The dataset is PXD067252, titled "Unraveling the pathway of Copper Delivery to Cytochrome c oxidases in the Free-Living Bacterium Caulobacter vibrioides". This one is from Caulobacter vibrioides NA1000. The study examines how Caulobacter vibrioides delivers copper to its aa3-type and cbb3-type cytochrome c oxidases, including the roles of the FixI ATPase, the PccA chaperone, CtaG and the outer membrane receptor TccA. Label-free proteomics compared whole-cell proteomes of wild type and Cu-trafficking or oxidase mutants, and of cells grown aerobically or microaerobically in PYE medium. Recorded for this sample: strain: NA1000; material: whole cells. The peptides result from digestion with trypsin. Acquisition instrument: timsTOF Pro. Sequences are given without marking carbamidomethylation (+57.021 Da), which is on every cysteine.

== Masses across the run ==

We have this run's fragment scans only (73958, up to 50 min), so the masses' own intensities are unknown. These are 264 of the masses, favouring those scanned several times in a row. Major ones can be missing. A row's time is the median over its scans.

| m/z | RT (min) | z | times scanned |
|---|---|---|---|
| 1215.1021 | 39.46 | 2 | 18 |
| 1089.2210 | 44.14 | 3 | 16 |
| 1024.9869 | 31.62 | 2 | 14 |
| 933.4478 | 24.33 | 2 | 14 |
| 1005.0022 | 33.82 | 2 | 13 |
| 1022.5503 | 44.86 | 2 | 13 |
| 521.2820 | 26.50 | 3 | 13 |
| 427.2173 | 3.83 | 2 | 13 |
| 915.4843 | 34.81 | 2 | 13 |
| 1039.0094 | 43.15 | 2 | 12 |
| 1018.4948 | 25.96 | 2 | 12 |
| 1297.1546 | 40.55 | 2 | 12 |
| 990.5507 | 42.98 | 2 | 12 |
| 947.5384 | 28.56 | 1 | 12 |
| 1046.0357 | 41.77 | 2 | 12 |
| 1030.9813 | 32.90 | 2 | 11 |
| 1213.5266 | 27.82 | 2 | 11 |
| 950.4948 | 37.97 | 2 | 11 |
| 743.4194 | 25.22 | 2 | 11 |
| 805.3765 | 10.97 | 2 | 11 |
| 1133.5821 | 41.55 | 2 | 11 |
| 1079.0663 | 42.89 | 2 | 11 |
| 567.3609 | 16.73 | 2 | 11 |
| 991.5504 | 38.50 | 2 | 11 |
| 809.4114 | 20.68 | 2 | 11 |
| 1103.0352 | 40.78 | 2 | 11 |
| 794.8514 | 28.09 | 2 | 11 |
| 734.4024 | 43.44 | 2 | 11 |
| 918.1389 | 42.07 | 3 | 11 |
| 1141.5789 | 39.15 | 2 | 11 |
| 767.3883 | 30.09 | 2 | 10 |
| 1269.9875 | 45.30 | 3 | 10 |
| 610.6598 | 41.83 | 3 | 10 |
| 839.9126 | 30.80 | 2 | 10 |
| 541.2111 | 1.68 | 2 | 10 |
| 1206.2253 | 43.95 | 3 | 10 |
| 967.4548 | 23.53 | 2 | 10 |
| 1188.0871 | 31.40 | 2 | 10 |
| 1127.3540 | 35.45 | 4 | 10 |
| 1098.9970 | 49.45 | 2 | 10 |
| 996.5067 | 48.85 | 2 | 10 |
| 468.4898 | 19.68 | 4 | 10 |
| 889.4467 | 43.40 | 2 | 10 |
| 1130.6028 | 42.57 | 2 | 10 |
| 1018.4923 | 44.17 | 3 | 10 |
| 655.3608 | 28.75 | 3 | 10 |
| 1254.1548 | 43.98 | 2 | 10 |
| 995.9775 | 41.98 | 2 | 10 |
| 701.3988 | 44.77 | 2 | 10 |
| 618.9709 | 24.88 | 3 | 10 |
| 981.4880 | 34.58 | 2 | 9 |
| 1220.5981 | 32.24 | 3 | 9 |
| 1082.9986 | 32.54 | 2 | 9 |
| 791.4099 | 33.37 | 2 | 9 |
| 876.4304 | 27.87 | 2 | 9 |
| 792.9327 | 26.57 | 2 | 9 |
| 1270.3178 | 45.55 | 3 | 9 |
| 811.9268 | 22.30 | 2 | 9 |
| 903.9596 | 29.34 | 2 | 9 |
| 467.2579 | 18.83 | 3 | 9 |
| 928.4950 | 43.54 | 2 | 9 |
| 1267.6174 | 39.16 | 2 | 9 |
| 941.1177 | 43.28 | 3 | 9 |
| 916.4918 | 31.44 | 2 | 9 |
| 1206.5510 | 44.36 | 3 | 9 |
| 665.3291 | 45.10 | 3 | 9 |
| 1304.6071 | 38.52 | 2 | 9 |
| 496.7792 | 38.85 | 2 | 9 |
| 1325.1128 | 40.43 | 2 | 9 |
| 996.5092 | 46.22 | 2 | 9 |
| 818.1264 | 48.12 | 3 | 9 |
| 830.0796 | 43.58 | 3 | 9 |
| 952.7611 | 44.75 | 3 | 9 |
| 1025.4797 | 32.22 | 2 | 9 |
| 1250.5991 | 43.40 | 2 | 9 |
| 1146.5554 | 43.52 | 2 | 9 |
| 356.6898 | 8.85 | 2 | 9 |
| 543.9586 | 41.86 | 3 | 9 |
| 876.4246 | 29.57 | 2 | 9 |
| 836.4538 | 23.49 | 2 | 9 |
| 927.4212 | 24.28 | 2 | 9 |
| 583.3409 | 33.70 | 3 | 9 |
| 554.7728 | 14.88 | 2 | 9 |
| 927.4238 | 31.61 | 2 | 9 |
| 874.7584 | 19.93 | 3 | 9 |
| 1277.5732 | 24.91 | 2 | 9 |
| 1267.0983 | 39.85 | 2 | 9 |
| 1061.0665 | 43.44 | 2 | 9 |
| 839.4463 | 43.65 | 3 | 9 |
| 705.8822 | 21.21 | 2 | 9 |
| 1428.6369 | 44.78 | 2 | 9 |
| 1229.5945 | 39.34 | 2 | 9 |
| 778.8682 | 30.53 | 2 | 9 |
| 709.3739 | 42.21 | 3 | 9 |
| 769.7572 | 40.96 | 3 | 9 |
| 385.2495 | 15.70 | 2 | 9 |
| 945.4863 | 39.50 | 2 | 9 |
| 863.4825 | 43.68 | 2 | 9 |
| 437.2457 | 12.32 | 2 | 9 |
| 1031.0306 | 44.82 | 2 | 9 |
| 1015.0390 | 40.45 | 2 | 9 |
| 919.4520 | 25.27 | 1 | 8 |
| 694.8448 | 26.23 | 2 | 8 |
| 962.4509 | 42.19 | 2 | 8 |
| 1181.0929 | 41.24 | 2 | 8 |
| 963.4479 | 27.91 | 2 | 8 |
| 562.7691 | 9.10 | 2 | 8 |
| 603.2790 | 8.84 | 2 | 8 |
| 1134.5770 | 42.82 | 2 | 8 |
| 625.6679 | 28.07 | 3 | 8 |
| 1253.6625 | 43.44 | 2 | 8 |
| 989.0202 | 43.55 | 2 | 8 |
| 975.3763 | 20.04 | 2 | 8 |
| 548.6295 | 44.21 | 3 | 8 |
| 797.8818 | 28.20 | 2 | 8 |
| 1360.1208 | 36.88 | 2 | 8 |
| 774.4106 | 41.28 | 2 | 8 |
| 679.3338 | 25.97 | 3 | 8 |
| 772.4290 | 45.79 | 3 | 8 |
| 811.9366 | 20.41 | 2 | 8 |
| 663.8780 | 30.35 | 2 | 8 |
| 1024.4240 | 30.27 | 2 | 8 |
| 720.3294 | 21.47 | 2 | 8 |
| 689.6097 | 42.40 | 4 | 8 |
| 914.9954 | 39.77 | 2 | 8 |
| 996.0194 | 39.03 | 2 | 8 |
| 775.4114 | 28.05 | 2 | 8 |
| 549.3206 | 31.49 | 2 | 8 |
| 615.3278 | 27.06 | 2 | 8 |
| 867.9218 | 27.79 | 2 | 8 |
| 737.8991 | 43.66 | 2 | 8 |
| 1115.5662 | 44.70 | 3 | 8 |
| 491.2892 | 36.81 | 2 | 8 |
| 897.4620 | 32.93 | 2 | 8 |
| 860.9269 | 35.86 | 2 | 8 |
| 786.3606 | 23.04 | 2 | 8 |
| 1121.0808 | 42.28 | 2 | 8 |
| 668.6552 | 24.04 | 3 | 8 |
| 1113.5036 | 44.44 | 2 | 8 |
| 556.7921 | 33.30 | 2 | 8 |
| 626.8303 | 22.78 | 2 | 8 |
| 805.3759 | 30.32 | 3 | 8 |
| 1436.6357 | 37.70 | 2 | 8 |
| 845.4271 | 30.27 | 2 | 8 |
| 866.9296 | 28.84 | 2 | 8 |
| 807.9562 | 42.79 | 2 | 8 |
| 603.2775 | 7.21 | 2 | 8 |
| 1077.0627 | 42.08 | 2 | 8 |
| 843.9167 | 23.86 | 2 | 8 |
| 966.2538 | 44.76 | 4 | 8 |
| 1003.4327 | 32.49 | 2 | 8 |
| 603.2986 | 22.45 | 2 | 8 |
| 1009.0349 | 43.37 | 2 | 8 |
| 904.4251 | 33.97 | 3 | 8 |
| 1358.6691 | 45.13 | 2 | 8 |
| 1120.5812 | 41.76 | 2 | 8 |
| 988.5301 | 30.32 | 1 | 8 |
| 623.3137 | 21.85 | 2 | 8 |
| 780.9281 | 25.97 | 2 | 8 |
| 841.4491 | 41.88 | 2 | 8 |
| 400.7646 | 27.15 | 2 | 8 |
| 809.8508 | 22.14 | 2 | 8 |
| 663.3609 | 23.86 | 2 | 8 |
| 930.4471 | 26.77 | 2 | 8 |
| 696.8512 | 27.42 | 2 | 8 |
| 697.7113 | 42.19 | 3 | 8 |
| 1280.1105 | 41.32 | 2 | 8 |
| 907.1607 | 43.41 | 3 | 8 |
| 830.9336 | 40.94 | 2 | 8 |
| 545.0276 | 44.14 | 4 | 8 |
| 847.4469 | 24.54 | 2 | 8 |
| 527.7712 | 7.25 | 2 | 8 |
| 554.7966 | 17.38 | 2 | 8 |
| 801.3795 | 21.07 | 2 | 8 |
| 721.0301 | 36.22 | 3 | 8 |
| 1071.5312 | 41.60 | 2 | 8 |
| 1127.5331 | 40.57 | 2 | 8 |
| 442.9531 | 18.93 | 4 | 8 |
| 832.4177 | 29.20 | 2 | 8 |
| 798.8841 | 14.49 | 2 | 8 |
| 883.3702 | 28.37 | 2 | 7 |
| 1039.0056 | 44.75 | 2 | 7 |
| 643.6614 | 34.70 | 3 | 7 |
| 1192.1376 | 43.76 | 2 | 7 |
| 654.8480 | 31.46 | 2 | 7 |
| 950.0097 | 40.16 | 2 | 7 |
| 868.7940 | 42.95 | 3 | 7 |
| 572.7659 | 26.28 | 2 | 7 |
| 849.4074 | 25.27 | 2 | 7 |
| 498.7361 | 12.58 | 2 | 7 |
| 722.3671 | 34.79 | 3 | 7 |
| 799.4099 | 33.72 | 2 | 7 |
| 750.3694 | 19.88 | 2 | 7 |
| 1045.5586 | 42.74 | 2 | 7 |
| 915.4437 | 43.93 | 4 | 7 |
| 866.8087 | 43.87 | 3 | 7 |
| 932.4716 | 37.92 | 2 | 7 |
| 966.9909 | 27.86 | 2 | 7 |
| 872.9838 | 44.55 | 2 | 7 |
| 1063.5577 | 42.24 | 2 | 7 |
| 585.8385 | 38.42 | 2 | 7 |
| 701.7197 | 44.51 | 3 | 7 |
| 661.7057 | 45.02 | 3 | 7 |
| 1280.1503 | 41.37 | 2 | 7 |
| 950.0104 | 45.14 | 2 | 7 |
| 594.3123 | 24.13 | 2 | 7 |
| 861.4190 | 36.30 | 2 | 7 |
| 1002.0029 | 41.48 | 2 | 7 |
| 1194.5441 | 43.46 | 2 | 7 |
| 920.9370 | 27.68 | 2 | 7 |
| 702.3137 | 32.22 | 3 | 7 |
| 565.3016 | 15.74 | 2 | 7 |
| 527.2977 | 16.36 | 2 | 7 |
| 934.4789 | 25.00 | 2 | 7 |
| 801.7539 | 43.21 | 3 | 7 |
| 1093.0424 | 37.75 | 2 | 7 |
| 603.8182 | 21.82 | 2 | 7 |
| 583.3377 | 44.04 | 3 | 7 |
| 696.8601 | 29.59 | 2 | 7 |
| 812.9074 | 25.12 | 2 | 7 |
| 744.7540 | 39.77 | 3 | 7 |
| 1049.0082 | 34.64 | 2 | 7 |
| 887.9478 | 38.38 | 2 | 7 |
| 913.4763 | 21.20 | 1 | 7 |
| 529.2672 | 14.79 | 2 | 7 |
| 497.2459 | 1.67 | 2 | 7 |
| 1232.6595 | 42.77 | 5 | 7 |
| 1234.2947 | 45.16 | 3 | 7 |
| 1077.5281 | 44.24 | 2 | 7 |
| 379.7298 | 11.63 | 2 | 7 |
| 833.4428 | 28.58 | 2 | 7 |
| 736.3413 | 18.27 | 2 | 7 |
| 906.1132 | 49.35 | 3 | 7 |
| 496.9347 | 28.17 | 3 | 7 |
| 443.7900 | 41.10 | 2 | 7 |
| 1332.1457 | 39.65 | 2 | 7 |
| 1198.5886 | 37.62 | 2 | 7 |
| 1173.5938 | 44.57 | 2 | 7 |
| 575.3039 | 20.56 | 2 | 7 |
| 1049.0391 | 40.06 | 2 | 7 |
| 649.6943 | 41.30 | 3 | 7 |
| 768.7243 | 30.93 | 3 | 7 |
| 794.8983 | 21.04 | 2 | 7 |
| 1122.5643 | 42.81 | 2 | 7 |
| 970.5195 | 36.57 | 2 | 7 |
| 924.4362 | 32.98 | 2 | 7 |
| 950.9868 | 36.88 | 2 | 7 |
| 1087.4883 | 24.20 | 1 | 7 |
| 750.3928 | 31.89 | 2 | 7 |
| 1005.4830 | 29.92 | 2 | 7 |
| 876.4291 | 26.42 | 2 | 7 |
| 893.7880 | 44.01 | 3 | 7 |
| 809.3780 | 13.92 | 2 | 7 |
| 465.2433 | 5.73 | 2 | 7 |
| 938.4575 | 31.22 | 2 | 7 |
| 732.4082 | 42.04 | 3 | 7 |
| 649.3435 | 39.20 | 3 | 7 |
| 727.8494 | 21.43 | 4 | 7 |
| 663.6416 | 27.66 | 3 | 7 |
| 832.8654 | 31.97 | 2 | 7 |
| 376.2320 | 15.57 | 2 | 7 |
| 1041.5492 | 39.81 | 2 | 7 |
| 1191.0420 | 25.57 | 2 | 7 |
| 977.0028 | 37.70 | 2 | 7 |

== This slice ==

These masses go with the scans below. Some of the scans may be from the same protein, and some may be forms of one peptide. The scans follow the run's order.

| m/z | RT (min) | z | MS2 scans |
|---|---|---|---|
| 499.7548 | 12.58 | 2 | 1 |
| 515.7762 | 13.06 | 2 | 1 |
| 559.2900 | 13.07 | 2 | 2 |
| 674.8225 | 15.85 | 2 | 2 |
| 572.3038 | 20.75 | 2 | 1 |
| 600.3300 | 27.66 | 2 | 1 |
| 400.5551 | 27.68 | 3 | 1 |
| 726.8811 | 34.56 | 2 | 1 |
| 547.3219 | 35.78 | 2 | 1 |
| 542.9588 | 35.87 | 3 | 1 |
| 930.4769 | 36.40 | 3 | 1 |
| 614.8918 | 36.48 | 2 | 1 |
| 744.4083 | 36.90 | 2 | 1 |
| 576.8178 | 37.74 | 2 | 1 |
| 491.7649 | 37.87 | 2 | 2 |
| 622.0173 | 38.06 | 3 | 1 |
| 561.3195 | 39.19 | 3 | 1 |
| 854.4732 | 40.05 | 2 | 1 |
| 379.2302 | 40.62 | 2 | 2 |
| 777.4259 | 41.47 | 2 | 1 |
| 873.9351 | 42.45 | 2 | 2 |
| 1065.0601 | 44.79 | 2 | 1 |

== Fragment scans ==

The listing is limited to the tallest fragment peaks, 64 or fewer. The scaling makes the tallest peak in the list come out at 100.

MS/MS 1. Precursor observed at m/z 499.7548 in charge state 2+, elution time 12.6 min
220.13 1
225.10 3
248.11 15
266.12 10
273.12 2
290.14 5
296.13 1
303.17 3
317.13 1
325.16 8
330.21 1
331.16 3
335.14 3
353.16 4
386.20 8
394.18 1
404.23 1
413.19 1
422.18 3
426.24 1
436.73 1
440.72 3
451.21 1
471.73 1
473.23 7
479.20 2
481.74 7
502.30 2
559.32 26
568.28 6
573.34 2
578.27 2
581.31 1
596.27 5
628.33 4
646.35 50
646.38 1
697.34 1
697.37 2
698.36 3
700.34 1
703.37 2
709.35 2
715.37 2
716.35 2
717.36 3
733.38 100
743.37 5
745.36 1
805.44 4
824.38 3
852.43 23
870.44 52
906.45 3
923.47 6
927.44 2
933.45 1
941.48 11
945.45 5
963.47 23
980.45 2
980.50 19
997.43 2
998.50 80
Peaks accounted for:
m/z 290.14: y2
m/z 502.30: y4
m/z 559.32: y5
m/z 646.35: y6
m/z 733.38: y7
m/z 870.44: y8
m/z 941.48: y9
m/z 266.12: b3
m/z 353.16: b4
m/z 596.27: b7
m/z 709.35: b8
m/z 824.38: b9
m/z 273.12: y2-NH3
m/z 386.20: y3-NH3
m/z 715.37: y7-H2O
m/z 716.35: y7-NH3
m/z 852.43: y8-H2O
m/z 923.47: y9-H2O
m/z 248.11: b3-H2O
m/z 335.14: b4-H2O
m/z 422.18: b5-H2O
m/z 479.20: b6-H2O
m/z 578.27: b7-H2O
m/z 568.28: a7
m/z 998.50: precursor
m/z 225.10: HS internal
m/z 296.13: AHS internal
m/z 331.16: SSGV internal
Leading candidate: GAHSSGVIDR
Probability correct: 99%

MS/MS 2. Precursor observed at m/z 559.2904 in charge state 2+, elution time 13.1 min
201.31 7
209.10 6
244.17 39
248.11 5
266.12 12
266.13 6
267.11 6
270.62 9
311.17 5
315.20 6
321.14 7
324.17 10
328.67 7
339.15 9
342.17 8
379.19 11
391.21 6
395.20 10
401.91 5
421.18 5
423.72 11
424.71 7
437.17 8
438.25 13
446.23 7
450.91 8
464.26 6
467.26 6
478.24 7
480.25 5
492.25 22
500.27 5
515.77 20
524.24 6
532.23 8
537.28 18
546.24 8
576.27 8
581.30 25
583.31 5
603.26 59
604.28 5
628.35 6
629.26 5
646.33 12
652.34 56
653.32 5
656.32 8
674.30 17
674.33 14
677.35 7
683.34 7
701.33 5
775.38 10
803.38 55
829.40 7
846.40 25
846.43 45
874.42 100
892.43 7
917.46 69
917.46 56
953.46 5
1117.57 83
Peaks accounted for:
m/z 244.17: y2
m/z 315.20: y3
m/z 581.30: y5
m/z 652.34: y6
m/z 395.20: y7++
m/z 846.43: y8
m/z 917.46: y9
m/z 515.77: y10++
m/z 537.28: b6
m/z 674.33: b7
m/z 803.38: b8
m/z 874.42: b9
m/z 829.40: y8-NH3
m/z 311.17: b4-H2O
m/z 656.32: b7-H2O
m/z 328.67: b7-H2O++
m/z 953.46: b10-H2O
m/z 775.38: a8
m/z 1117.57: precursor
m/z 267.11: HE internal
Leading candidate: SLAGHAHEAPK
Probability correct: 99%

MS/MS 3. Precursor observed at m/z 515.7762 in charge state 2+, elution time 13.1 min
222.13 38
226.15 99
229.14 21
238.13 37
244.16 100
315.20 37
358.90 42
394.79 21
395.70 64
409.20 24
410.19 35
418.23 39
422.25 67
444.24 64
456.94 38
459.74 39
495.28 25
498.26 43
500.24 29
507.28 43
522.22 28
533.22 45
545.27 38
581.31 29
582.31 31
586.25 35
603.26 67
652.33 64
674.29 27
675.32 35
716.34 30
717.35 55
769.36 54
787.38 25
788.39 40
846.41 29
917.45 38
Compared with scan 2, this peptide measures about 87.03 Da lighter. The peaks in common include scan 2's y2, y3, y6, y8 and y9. Moved by the same mass: scan 2's b8 to 716.34 (b7 here), b9 to 787.38 (b8 here).
Peaks accounted for:
m/z 244.16: y2
m/z 315.20: y3
m/z 444.24: y4
m/z 652.33: y6
m/z 846.41: y8
m/z 917.45: y9
m/z 716.34: b7
m/z 787.38: b8
m/z 226.15: y2-H2O
m/z 769.36: b8-H2O
Leading candidate: LAGHAHEAPK
Probability correct: 99%

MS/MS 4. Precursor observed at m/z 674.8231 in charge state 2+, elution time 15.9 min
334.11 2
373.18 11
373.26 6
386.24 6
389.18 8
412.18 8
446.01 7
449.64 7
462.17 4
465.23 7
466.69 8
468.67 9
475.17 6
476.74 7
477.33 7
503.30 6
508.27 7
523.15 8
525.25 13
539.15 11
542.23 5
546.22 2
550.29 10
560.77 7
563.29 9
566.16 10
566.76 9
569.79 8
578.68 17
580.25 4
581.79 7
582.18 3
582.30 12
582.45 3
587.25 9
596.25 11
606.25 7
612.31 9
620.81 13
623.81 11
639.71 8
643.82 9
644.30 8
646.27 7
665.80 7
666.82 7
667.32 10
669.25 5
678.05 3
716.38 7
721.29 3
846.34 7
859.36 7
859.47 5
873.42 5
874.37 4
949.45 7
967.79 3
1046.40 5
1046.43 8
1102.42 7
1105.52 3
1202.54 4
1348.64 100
Peaks accounted for: no assignments
Leading candidate: unidentified

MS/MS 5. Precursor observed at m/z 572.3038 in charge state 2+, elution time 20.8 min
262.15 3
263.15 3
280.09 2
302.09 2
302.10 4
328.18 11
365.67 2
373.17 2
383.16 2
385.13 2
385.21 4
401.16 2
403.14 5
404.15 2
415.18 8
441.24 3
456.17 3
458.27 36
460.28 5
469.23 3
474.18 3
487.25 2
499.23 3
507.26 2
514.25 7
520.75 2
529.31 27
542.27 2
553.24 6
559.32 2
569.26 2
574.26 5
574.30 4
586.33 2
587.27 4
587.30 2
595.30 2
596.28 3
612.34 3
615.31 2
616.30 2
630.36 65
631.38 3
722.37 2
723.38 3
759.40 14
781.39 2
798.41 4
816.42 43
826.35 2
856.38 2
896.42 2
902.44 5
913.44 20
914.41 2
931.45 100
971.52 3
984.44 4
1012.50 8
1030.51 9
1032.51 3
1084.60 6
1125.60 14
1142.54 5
Peaks accounted for:
m/z 262.15: y2
m/z 458.27: y4
m/z 529.31: y5
m/z 630.36: y6
m/z 759.40: y7
m/z 816.42: y8
m/z 931.45: y9
m/z 1030.51: y10
m/z 328.18: b3
m/z 385.21: b4
m/z 514.25: b5
m/z 441.24: y4-NH3
m/z 612.34: y6-H2O
m/z 798.41: y8-H2O
m/z 913.44: y9-H2O
m/z 1012.50: y10-H2O
m/z 302.10: DGE internal
m/z 403.14: DGET internal
Leading candidate: LVDGETAPVSR
Probability correct: 99%

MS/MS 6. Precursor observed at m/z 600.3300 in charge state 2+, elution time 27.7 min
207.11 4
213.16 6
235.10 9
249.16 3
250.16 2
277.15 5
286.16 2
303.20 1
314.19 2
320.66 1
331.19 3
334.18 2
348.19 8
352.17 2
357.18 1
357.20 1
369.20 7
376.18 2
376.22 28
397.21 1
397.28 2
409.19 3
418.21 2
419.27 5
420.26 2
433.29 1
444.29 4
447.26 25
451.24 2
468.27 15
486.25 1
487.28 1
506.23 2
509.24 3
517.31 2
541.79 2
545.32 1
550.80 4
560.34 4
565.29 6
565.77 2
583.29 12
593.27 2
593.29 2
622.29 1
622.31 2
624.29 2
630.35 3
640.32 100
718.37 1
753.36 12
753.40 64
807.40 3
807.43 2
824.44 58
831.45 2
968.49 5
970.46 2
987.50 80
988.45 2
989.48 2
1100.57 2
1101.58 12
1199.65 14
Peaks accounted for:
m/z 369.20: y3
m/z 468.27: y4
m/z 583.29: y5
m/z 640.32: y6
m/z 320.66: y6++
m/z 753.40: y7
m/z 824.44: y8
m/z 987.50: y9
m/z 1100.57: y10
m/z 550.80: y10++
m/z 213.16: b2
m/z 376.22: b3
m/z 447.26: b4
m/z 560.34: b5
m/z 831.45: b8
m/z 352.17: y3-NH3
m/z 451.24: y4-NH3
m/z 565.29: y5-H2O
m/z 622.31: y6-H2O
m/z 807.40: y8-NH3
m/z 970.46: y9-NH3
m/z 541.79: y10-H2O++
m/z 419.27: a4
m/z 1199.65: precursor
m/z 249.16: LY-CO internal
m/z 277.15: LY internal
m/z 348.19: LYA internal
m/z 357.18: AIGD internal
m/z 409.19: GDVH internal
Leading candidate: VLYAIGDVHGR
Probability correct: 99%

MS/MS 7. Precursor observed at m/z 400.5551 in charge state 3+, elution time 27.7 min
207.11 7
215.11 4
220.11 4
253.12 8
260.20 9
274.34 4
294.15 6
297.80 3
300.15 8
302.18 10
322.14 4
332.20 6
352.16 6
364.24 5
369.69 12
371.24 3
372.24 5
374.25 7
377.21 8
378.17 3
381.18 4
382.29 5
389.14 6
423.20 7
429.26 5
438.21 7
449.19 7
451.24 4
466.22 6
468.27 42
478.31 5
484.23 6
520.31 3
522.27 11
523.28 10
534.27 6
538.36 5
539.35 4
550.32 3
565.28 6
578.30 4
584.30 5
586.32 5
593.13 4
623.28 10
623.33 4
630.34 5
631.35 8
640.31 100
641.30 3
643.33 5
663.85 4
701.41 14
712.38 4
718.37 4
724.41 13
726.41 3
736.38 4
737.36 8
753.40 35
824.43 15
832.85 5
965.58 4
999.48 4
The same neutral mass as scan 6, at another charge and at about the same time. The peaks in common include scan 6's y4, y6, y7 and y8.
Peaks accounted for:
m/z 468.27: y4
m/z 640.31: y6
m/z 753.40: y7
m/z 824.43: y8
m/z 215.11: y2-NH3
m/z 451.24: y4-NH3
m/z 565.28: y5-H2O
m/z 623.28: y6-NH3
m/z 736.38: y7-NH3
m/z 294.15: VHG internal
m/z 352.16: DVH internal
Leading candidate: VLYAIGDVHGR
Probability correct: 90%

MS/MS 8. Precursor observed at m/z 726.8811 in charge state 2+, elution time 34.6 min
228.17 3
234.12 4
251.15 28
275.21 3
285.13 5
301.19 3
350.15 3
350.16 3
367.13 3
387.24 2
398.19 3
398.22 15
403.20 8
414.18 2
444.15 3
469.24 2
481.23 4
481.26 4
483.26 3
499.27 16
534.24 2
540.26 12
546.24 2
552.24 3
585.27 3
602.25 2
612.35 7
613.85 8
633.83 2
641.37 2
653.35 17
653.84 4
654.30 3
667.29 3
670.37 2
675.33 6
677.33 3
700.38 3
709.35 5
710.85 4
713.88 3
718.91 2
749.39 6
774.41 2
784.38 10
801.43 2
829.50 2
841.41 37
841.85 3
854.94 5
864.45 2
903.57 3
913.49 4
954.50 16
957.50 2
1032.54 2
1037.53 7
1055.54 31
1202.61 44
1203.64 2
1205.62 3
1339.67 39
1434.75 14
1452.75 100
Peaks accounted for:
m/z 403.20: y3
m/z 540.26: y4
m/z 653.35: y5
m/z 784.38: y6
m/z 841.41: y7
m/z 954.50: y8
m/z 1055.54: y9
m/z 1202.61: y10
m/z 1339.67: y11
m/z 251.15: b2
m/z 398.22: b3
m/z 499.27: b4
m/z 612.35: b5
m/z 913.49: b8
m/z 469.24: y8-NH3++
m/z 1037.53: y9-H2O
m/z 481.26: b4-H2O
m/z 1032.54: b9-H2O
m/z 1452.75: precursor
m/z 285.13: HF internal
Leading candidate: LHFTLGMLHNNR
Probability correct: 99%

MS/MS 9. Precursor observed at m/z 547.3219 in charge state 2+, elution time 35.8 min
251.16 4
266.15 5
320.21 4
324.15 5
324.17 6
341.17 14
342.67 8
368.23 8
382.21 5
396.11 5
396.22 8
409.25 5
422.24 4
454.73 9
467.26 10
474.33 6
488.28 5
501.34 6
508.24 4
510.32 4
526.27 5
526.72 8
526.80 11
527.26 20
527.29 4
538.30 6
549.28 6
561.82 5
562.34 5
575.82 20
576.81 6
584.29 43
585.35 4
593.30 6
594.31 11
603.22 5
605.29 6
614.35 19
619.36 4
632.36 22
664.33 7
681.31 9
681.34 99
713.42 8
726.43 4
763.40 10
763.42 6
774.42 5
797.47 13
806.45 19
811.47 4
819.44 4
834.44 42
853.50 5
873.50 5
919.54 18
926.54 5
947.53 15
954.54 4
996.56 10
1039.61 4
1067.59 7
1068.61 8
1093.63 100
Peaks accounted for:
m/z 501.34: y5
m/z 713.42: y7
m/z 593.30: b5
m/z 763.42: b7
m/z 382.21: b7++
m/z 834.44: b8
m/z 947.53: b9
m/z 806.45: a8
m/z 919.54: a9
m/z 1093.63: precursor
Leading candidate: [Gln->pyro-Glu]-QLRPDLGALK
Probability correct: 90%

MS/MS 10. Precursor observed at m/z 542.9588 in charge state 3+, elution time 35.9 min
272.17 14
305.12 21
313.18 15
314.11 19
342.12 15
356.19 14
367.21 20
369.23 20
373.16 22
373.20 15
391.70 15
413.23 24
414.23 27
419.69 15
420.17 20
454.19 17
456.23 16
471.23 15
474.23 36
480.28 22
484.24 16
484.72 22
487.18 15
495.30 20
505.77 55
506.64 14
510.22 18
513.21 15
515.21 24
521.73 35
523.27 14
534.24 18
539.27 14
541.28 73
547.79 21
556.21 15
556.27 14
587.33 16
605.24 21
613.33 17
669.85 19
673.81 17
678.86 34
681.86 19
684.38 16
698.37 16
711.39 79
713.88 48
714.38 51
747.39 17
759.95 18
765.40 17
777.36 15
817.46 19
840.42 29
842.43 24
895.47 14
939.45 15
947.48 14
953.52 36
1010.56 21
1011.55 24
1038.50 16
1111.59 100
Peaks accounted for:
m/z 413.23: y3
m/z 541.28: y4
m/z 711.39: y6
m/z 356.19: y6++
m/z 840.42: y7
m/z 953.52: y8
m/z 1010.56: y9
m/z 505.77: y9++
m/z 1111.59: y10
m/z 713.88: y13++
m/z 523.27: y4-H2O
m/z 547.79: y10-NH3++
m/z 669.85: y12-NH3++
m/z 714.38: y13++ isotope
m/z 1011.55: y9 isotope
Leading candidate: VTAMLTGIEGLQTHR
Probability correct: 99%

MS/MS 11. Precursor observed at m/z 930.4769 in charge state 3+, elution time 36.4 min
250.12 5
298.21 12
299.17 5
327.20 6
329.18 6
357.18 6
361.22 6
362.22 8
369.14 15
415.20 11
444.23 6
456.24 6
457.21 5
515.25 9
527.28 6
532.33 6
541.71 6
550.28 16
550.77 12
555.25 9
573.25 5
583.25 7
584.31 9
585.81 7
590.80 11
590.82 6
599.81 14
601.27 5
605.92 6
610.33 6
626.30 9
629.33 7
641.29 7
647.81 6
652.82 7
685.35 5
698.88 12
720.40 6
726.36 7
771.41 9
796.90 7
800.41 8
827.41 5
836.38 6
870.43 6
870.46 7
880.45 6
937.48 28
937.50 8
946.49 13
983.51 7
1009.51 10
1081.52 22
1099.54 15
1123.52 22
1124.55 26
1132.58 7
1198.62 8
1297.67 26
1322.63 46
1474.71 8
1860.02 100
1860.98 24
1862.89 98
Peaks accounted for:
m/z 361.22: y3
m/z 880.45: y8
m/z 937.48: y9
m/z 1123.52: y11
m/z 1322.63: y13
m/z 327.20: b4
m/z 456.24: b5
m/z 527.28: b6
m/z 685.35: b8
m/z 870.43: b11
m/z 1099.54: b13
m/z 1198.62: b14
m/z 1297.67: b15
m/z 652.82: y13-H2O++
m/z 1474.71: y15-H2O
m/z 1081.52: b13-H2O
m/z 298.21: VVV internal
m/z 299.17: VAQ internal
m/z 329.18: QTV internal
m/z 357.18: IGGE internal
Leading candidate: VIGGEATGGAGQTVVVAQADAGADYAVVSR
Probability correct: 90%

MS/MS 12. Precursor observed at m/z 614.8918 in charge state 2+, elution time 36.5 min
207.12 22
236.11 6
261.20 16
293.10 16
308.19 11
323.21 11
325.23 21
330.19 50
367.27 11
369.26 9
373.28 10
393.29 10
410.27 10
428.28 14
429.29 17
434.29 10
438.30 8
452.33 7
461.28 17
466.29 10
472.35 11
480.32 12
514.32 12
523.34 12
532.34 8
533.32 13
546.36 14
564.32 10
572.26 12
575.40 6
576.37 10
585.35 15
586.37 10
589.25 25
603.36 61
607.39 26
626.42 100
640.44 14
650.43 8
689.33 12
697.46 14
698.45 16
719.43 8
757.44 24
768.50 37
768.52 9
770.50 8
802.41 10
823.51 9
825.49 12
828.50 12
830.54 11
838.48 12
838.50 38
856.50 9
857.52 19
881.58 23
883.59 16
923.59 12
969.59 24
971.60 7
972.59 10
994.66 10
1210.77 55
Peaks accounted for:
m/z 373.28: y3
m/z 472.35: y4
m/z 626.42: y6
m/z 697.46: y7
m/z 768.50: y8
m/z 881.58: y9
m/z 994.66: y10
m/z 546.36: y11++
m/z 461.28: b4
m/z 603.36: b6
m/z 757.44: b8
m/z 856.50: b9
m/z 969.59: b10
m/z 330.19: b3-H2O
m/z 514.32: b5-H2O
m/z 585.35: b6-H2O
m/z 838.50: b9-H2O
m/z 207.12: a2
m/z 828.50: a9
Leading candidate: HPILAAPGVLLK
Probability correct: 99%

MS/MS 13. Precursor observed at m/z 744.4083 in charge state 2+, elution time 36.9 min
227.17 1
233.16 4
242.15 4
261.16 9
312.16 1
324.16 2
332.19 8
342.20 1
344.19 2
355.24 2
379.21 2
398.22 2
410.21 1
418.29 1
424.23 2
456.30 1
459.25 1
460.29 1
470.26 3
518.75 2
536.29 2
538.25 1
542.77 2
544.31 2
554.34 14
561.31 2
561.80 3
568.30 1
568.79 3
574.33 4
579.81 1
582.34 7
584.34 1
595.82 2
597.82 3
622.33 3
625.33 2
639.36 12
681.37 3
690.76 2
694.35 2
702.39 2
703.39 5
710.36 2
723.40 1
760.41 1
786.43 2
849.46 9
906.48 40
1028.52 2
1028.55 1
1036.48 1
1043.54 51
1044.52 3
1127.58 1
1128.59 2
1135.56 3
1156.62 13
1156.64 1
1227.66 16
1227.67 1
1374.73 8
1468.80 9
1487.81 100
Peaks accounted for:
m/z 460.29: y4
m/z 574.33: y5
m/z 702.39: y6
m/z 849.46: y7
m/z 906.48: y8
m/z 1043.54: y9
m/z 1156.62: y10
m/z 1227.66: y11
m/z 1374.73: y12
m/z 261.16: b2
m/z 332.19: b3
m/z 582.34: b5
m/z 639.36: b6
m/z 786.43: b7
m/z 1028.52: b9
m/z 1127.58: b10
m/z 344.19: y3-NH3
m/z 233.16: a2
m/z 554.34: a5
m/z 1487.81: precursor
m/z 379.21: ALHG internal
Leading candidate: LFALHGFQNVSVR
Probability correct: 99%

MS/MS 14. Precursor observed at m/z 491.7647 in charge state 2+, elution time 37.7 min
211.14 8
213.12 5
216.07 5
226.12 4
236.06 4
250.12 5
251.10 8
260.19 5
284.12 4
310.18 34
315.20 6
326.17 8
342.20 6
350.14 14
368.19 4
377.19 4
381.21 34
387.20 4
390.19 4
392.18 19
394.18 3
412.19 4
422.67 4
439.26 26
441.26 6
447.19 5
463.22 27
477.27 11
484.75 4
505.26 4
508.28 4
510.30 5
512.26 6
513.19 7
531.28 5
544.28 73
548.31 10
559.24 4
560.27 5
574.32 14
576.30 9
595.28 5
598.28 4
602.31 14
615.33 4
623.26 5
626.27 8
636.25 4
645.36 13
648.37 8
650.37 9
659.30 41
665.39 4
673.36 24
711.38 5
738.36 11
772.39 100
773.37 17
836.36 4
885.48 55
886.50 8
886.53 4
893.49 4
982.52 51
Peaks accounted for:
m/z 310.18: y2
m/z 381.21: y3
m/z 544.28: y4
m/z 659.30: y5
m/z 772.39: y6
m/z 885.48: y7
m/z 211.14: b2
m/z 439.26: b4
m/z 602.31: b5
m/z 673.36: b6
m/z 574.32: a5
m/z 645.36: a6
m/z 982.52: precursor
m/z 342.20: LLD internal
m/z 350.14: DYA internal
m/z 392.18: LDY internal
m/z 463.22: LDYA internal
m/z 513.19: DYAY internal
Leading candidate: PLLDYAYK
Probability correct: 99%

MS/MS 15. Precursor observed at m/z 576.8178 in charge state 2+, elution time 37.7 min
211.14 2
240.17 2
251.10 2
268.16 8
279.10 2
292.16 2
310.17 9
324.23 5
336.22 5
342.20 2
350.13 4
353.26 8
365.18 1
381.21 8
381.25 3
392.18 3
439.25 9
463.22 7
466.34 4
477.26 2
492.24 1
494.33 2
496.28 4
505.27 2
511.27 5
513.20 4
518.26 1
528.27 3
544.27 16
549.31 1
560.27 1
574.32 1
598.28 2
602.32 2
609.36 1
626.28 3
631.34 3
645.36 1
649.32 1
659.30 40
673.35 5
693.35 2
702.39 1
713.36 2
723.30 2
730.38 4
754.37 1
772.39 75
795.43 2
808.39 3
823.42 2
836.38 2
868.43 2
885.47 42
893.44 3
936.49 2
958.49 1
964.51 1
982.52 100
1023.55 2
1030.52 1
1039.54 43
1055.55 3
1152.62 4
Against scan 14, the neutral mass is about 170.11 Da heavier. Recurring here: that scan's y2, y3, y4, y5, y6 and y7. Shifted by that mass: that scan's b2 to 381.25 (b4 here), b4 to 609.36 (b6 here).
Peaks accounted for:
m/z 310.17: y2
m/z 381.21: y3
m/z 544.27: y4
m/z 659.30: y5
m/z 772.39: y6
m/z 885.47: y7
m/z 982.52: y8
m/z 1039.54: y9
m/z 268.16: b3
m/z 381.25: b4
m/z 494.33: b5
m/z 609.36: b6
m/z 292.16: y2-H2O
m/z 754.37: y6-H2O
m/z 964.51: y8-H2O
m/z 511.27: y9-H2O++
m/z 240.17: a3
m/z 353.26: a4
m/z 466.34: a5
m/z 1152.62: precursor
m/z 211.14: PL internal
m/z 279.10: DY internal
m/z 324.23: PLL internal
m/z 342.20: LLD internal
m/z 350.13: DYA internal
m/z 392.18: LDY internal
m/z 439.25: PLLD internal
m/z 463.22: LDYA internal
m/z 505.27: LLDY internal
m/z 513.20: DYAY internal
m/z 673.35: PLLDYA internal
Leading candidate: LGPLLDYAYK
Probability correct: 99%

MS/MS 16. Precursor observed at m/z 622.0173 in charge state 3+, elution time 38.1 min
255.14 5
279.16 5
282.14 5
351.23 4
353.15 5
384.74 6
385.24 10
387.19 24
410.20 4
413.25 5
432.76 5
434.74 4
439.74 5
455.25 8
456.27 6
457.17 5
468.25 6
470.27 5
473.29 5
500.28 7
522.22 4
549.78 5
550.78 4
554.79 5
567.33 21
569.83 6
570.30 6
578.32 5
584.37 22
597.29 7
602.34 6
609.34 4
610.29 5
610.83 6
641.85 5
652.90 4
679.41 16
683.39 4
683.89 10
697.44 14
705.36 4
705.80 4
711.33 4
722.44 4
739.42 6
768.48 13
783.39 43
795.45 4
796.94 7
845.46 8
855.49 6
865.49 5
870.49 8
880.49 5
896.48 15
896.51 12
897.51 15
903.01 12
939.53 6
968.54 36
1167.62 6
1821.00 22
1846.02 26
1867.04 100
Peaks accounted for:
m/z 584.37: y5
m/z 697.44: y6
m/z 768.48: y7
m/z 384.74: y7++
m/z 897.51: y8
m/z 569.83: y11++
m/z 739.42: y14++
m/z 387.19: b3
m/z 500.28: b4
m/z 783.39: b7
m/z 896.48: b8
m/z 1167.62: b11
m/z 796.94: b15++
m/z 845.46: b16++
m/z 255.14: y2-NH3
m/z 567.33: y5-NH3
m/z 880.49: y8-NH3
m/z 439.74: b8-H2O++
m/z 597.29: PEGLAE internal
Leading candidate: RTEIPEGLAEALGVRPR
Probability correct: 99%

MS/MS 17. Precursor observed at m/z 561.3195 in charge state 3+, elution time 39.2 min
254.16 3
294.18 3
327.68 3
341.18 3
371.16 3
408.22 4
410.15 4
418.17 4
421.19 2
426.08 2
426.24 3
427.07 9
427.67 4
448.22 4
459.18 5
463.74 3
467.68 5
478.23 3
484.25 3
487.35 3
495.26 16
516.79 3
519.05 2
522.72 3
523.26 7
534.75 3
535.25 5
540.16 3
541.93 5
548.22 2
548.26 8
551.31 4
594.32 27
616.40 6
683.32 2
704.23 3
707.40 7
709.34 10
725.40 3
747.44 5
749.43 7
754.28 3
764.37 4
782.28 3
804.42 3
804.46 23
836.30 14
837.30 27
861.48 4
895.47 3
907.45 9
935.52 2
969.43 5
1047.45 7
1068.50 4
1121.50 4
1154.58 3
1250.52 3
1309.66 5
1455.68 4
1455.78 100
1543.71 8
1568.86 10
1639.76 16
Peaks accounted for:
m/z 616.40: y5
m/z 747.44: y6
m/z 1455.78: y12
m/z 1568.86: y13
m/z 749.43: b7
m/z 523.26: PRPGD internal
m/z 709.34: PRPGDW internal
Leading candidate: LLPRPGDWMEVLKK
Probability correct: 90%

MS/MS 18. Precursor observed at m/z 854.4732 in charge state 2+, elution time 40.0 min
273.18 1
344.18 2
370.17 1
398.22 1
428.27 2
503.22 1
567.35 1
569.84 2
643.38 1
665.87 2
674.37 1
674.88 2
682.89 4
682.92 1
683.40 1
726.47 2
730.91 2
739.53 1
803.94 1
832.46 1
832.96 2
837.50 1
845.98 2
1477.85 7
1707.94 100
Relative to scan 16, this peptide measures about 156.10 Da lighter. Recurring here: scan 16's y11++. Moved by the same mass: scan 16's b4 to 344.18 (b3 here), y5 to 428.27 (y3 here).
Peaks accounted for:
m/z 428.27: y3
m/z 569.84: y11++
m/z 682.89: y13++
m/z 1477.85: y14
m/z 803.94: y15++
m/z 344.18: b3
m/z 674.37: y13-NH3++
m/z 730.91: y14-NH3++
m/z 1707.94: precursor
Leading candidate: TEIPEGLAEALGVRPR
Probability correct: 90%

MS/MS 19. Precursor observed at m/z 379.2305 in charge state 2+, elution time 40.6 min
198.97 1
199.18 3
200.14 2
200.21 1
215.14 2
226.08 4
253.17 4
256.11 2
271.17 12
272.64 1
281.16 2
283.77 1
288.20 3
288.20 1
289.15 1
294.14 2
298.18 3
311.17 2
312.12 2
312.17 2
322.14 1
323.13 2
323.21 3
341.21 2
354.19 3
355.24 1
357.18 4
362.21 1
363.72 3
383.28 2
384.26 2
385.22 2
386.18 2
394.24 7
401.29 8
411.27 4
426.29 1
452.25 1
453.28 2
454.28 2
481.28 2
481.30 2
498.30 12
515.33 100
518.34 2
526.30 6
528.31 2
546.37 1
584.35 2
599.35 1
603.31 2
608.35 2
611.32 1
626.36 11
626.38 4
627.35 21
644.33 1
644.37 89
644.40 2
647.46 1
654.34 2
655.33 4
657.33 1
Peaks accounted for: no assignments
Leading candidate: unassigned

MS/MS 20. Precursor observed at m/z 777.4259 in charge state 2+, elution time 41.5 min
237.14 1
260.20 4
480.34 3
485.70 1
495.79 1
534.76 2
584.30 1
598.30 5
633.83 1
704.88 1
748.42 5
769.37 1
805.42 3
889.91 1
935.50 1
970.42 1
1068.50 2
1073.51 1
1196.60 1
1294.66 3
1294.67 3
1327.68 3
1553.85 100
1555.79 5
Peaks accounted for:
m/z 260.20: y2
m/z 805.42: y6
m/z 1327.68: y11
m/z 935.50: b8
m/z 598.30: b10++
m/z 1294.66: b11
m/z 1553.85: precursor
Leading candidate: LLPRPGDWMEVLK
Probability correct: 90%

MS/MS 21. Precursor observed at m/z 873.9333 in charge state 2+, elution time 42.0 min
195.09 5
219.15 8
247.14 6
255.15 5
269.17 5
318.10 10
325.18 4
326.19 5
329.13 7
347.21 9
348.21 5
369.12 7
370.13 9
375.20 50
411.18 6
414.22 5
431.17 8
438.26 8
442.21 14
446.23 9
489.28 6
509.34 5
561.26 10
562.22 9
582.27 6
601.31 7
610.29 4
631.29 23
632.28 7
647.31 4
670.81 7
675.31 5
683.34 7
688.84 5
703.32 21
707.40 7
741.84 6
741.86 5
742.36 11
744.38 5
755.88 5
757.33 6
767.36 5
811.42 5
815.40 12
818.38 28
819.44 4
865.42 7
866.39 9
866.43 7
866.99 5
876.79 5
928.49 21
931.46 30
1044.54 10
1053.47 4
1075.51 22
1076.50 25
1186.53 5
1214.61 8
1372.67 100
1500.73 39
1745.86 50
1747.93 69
Peaks accounted for:
m/z 446.23: y4
m/z 561.26: y5
m/z 818.38: y7
m/z 931.46: y8
m/z 1044.54: y9
m/z 1372.67: y12
m/z 1500.73: y13
m/z 247.14: b2
m/z 375.20: b3
m/z 632.28: b5
m/z 703.32: b6
m/z 741.86: y13-H2O++
m/z 219.15: a2
m/z 347.21: a3
m/z 865.42: precursor-NH3++
m/z 325.18: VQP internal
m/z 329.13: PCA internal
m/z 442.21: PCAL internal
Leading candidate: FVQPCALIWADEAAR
Probability correct: 99%

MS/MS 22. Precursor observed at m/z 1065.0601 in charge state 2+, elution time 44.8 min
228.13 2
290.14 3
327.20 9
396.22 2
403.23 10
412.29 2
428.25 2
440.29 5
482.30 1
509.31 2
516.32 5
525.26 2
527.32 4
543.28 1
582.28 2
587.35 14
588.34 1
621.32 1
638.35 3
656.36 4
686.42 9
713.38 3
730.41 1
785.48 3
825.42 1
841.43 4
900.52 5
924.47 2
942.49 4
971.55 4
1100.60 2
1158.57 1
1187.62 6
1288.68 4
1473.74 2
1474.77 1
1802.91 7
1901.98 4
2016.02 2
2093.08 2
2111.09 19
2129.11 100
Peaks accounted for:
m/z 290.14: y2
m/z 403.23: y3
m/z 516.32: y4
m/z 587.35: y5
m/z 686.42: y6
m/z 785.48: y7
m/z 900.52: y8
m/z 971.55: y9
m/z 1100.60: y10
m/z 1187.62: y11
m/z 1288.68: y12
m/z 1473.74: y14
m/z 1802.91: y17
m/z 1901.98: y18
m/z 2016.02: y19
m/z 228.13: b2
m/z 327.20: b3
m/z 440.29: b4
m/z 527.32: b5
m/z 656.36: b6
m/z 713.38: b7
m/z 841.43: b8
m/z 942.49: b9
m/z 1158.57: b11
m/z 509.31: b5-H2O
m/z 638.35: b6-H2O
m/z 924.47: b9-H2O
m/z 2129.11: precursor
Leading candidate: LNVLSEGQTSEADVVALLDR
Probability correct: 99%

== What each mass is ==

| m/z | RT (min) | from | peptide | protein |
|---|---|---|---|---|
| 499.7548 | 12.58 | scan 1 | GAHSSGVIDR | Metallophosphatase family protein (A0A0H3C3X6) |
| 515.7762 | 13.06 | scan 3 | LAGHAHEAPK | Thiol:disulfide interchange protein DsbD (A0A0H3C693) |
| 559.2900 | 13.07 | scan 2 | SLAGHAHEAPK | Thiol:disulfide interchange protein DsbD (A0A0H3C693) |
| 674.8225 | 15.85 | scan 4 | unknown | - |
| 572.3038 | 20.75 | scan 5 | LVDGETAPVSR | LytR/AlgR-family transcriptional regulator (A0A0H3CCC8) |
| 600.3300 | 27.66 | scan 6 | VLYAIGDVHGR | Metallophosphatase family protein (A0A0H3C3X6) |
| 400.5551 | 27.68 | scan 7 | VLYAIGDVHGR | Metallophosphatase family protein (A0A0H3C3X6) |
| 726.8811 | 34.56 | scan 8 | LHFTLGMLHNNR | TetR-family transcriptional regulator (A0A0H3C9Q1) |
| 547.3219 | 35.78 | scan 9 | [Gln->pyro-Glu]-QLRPDLGALK | CC_3221 |
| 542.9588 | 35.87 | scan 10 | VTAMLTGIEGLQTHR | LytR/AlgR-family transcriptional regulator (A0A0H3CCC8) |
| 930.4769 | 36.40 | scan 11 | VIGGEATGGAGQTVVVAQADAGADYAVVSR | CC_3221 |
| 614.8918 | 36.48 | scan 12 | HPILAAPGVLLK | Cytosolic protein (A0A0H3C6T2) |
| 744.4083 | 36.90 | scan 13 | LFALHGFQNVSVR | TetR-family transcriptional regulator (A0A0H3C9Q1) |
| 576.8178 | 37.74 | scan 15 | LGPLLDYAYK | Thiol:disulfide interchange protein DsbD (A0A0H3C693) |
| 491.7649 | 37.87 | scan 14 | PLLDYAYK | Thiol:disulfide interchange protein DsbD (A0A0H3C693) |
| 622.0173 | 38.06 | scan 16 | RTEIPEGLAEALGVRPR | CC_3221 |
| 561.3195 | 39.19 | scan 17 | LLPRPGDWMEVLKK | Thiol:disulfide interchange protein DsbD (A0A0H3C693) |
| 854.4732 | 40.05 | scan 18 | TEIPEGLAEALGVRPR | CC_3221 |
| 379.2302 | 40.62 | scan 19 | unknown | - |
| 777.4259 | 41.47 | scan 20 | LLPRPGDWMEVLK | Thiol:disulfide interchange protein DsbD (A0A0H3C693) |
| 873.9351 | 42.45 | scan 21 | FVQPCALIWADEAAR | Cytosolic protein (A0A0H3C6T2) |
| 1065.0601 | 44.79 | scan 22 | LNVLSEGQTSEADVVALLDR | TetR-family transcriptional regulator (A0A0H3C9Q1) |

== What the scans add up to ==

- Scans 1, 6 and 7: 2 peptides of Metallophosphatase family protein (CCNA_00167, A0A0H3C3X6). These scans cover residues 29-39 and 75-84 of its 269 residues.
- Scans 2, 3, 14, 15, 17 and 20: 6 peptides of Thiol:disulfide interchange protein DsbD (CCNA_00217, A0A0H3C693). These scans cover residues 102-111, 335-345 and 491-504 of its 716 residues.
- Scans 5 and 10: 2 peptides of LytR/AlgR-family transcriptional regulator (CCNA_03131, A0A0H3CCC8). These scans cover residues 203-217 and 240-250 of its 267 residues.
- Scans 8, 13 and 22: 3 peptides of TetR-family transcriptional regulator (CCNA_02161, A0A0H3C9Q1). These scans cover residues 33-45, 174-185 and 192-211 of its 222 residues.
- Scans 9, 11, 16 and 18: 4 peptides of Uncharacterized isomerase CC_3221 (CC_3221, Q9A3I3). These scans cover residues 123-139 and 159-198 of its 275 residues.
- Scans 12 and 21: 2 peptides of Cytosolic protein (CCNA_01219, A0A0H3C6T2). These scans cover residues 119-133 and 273-284 of its 293 residues.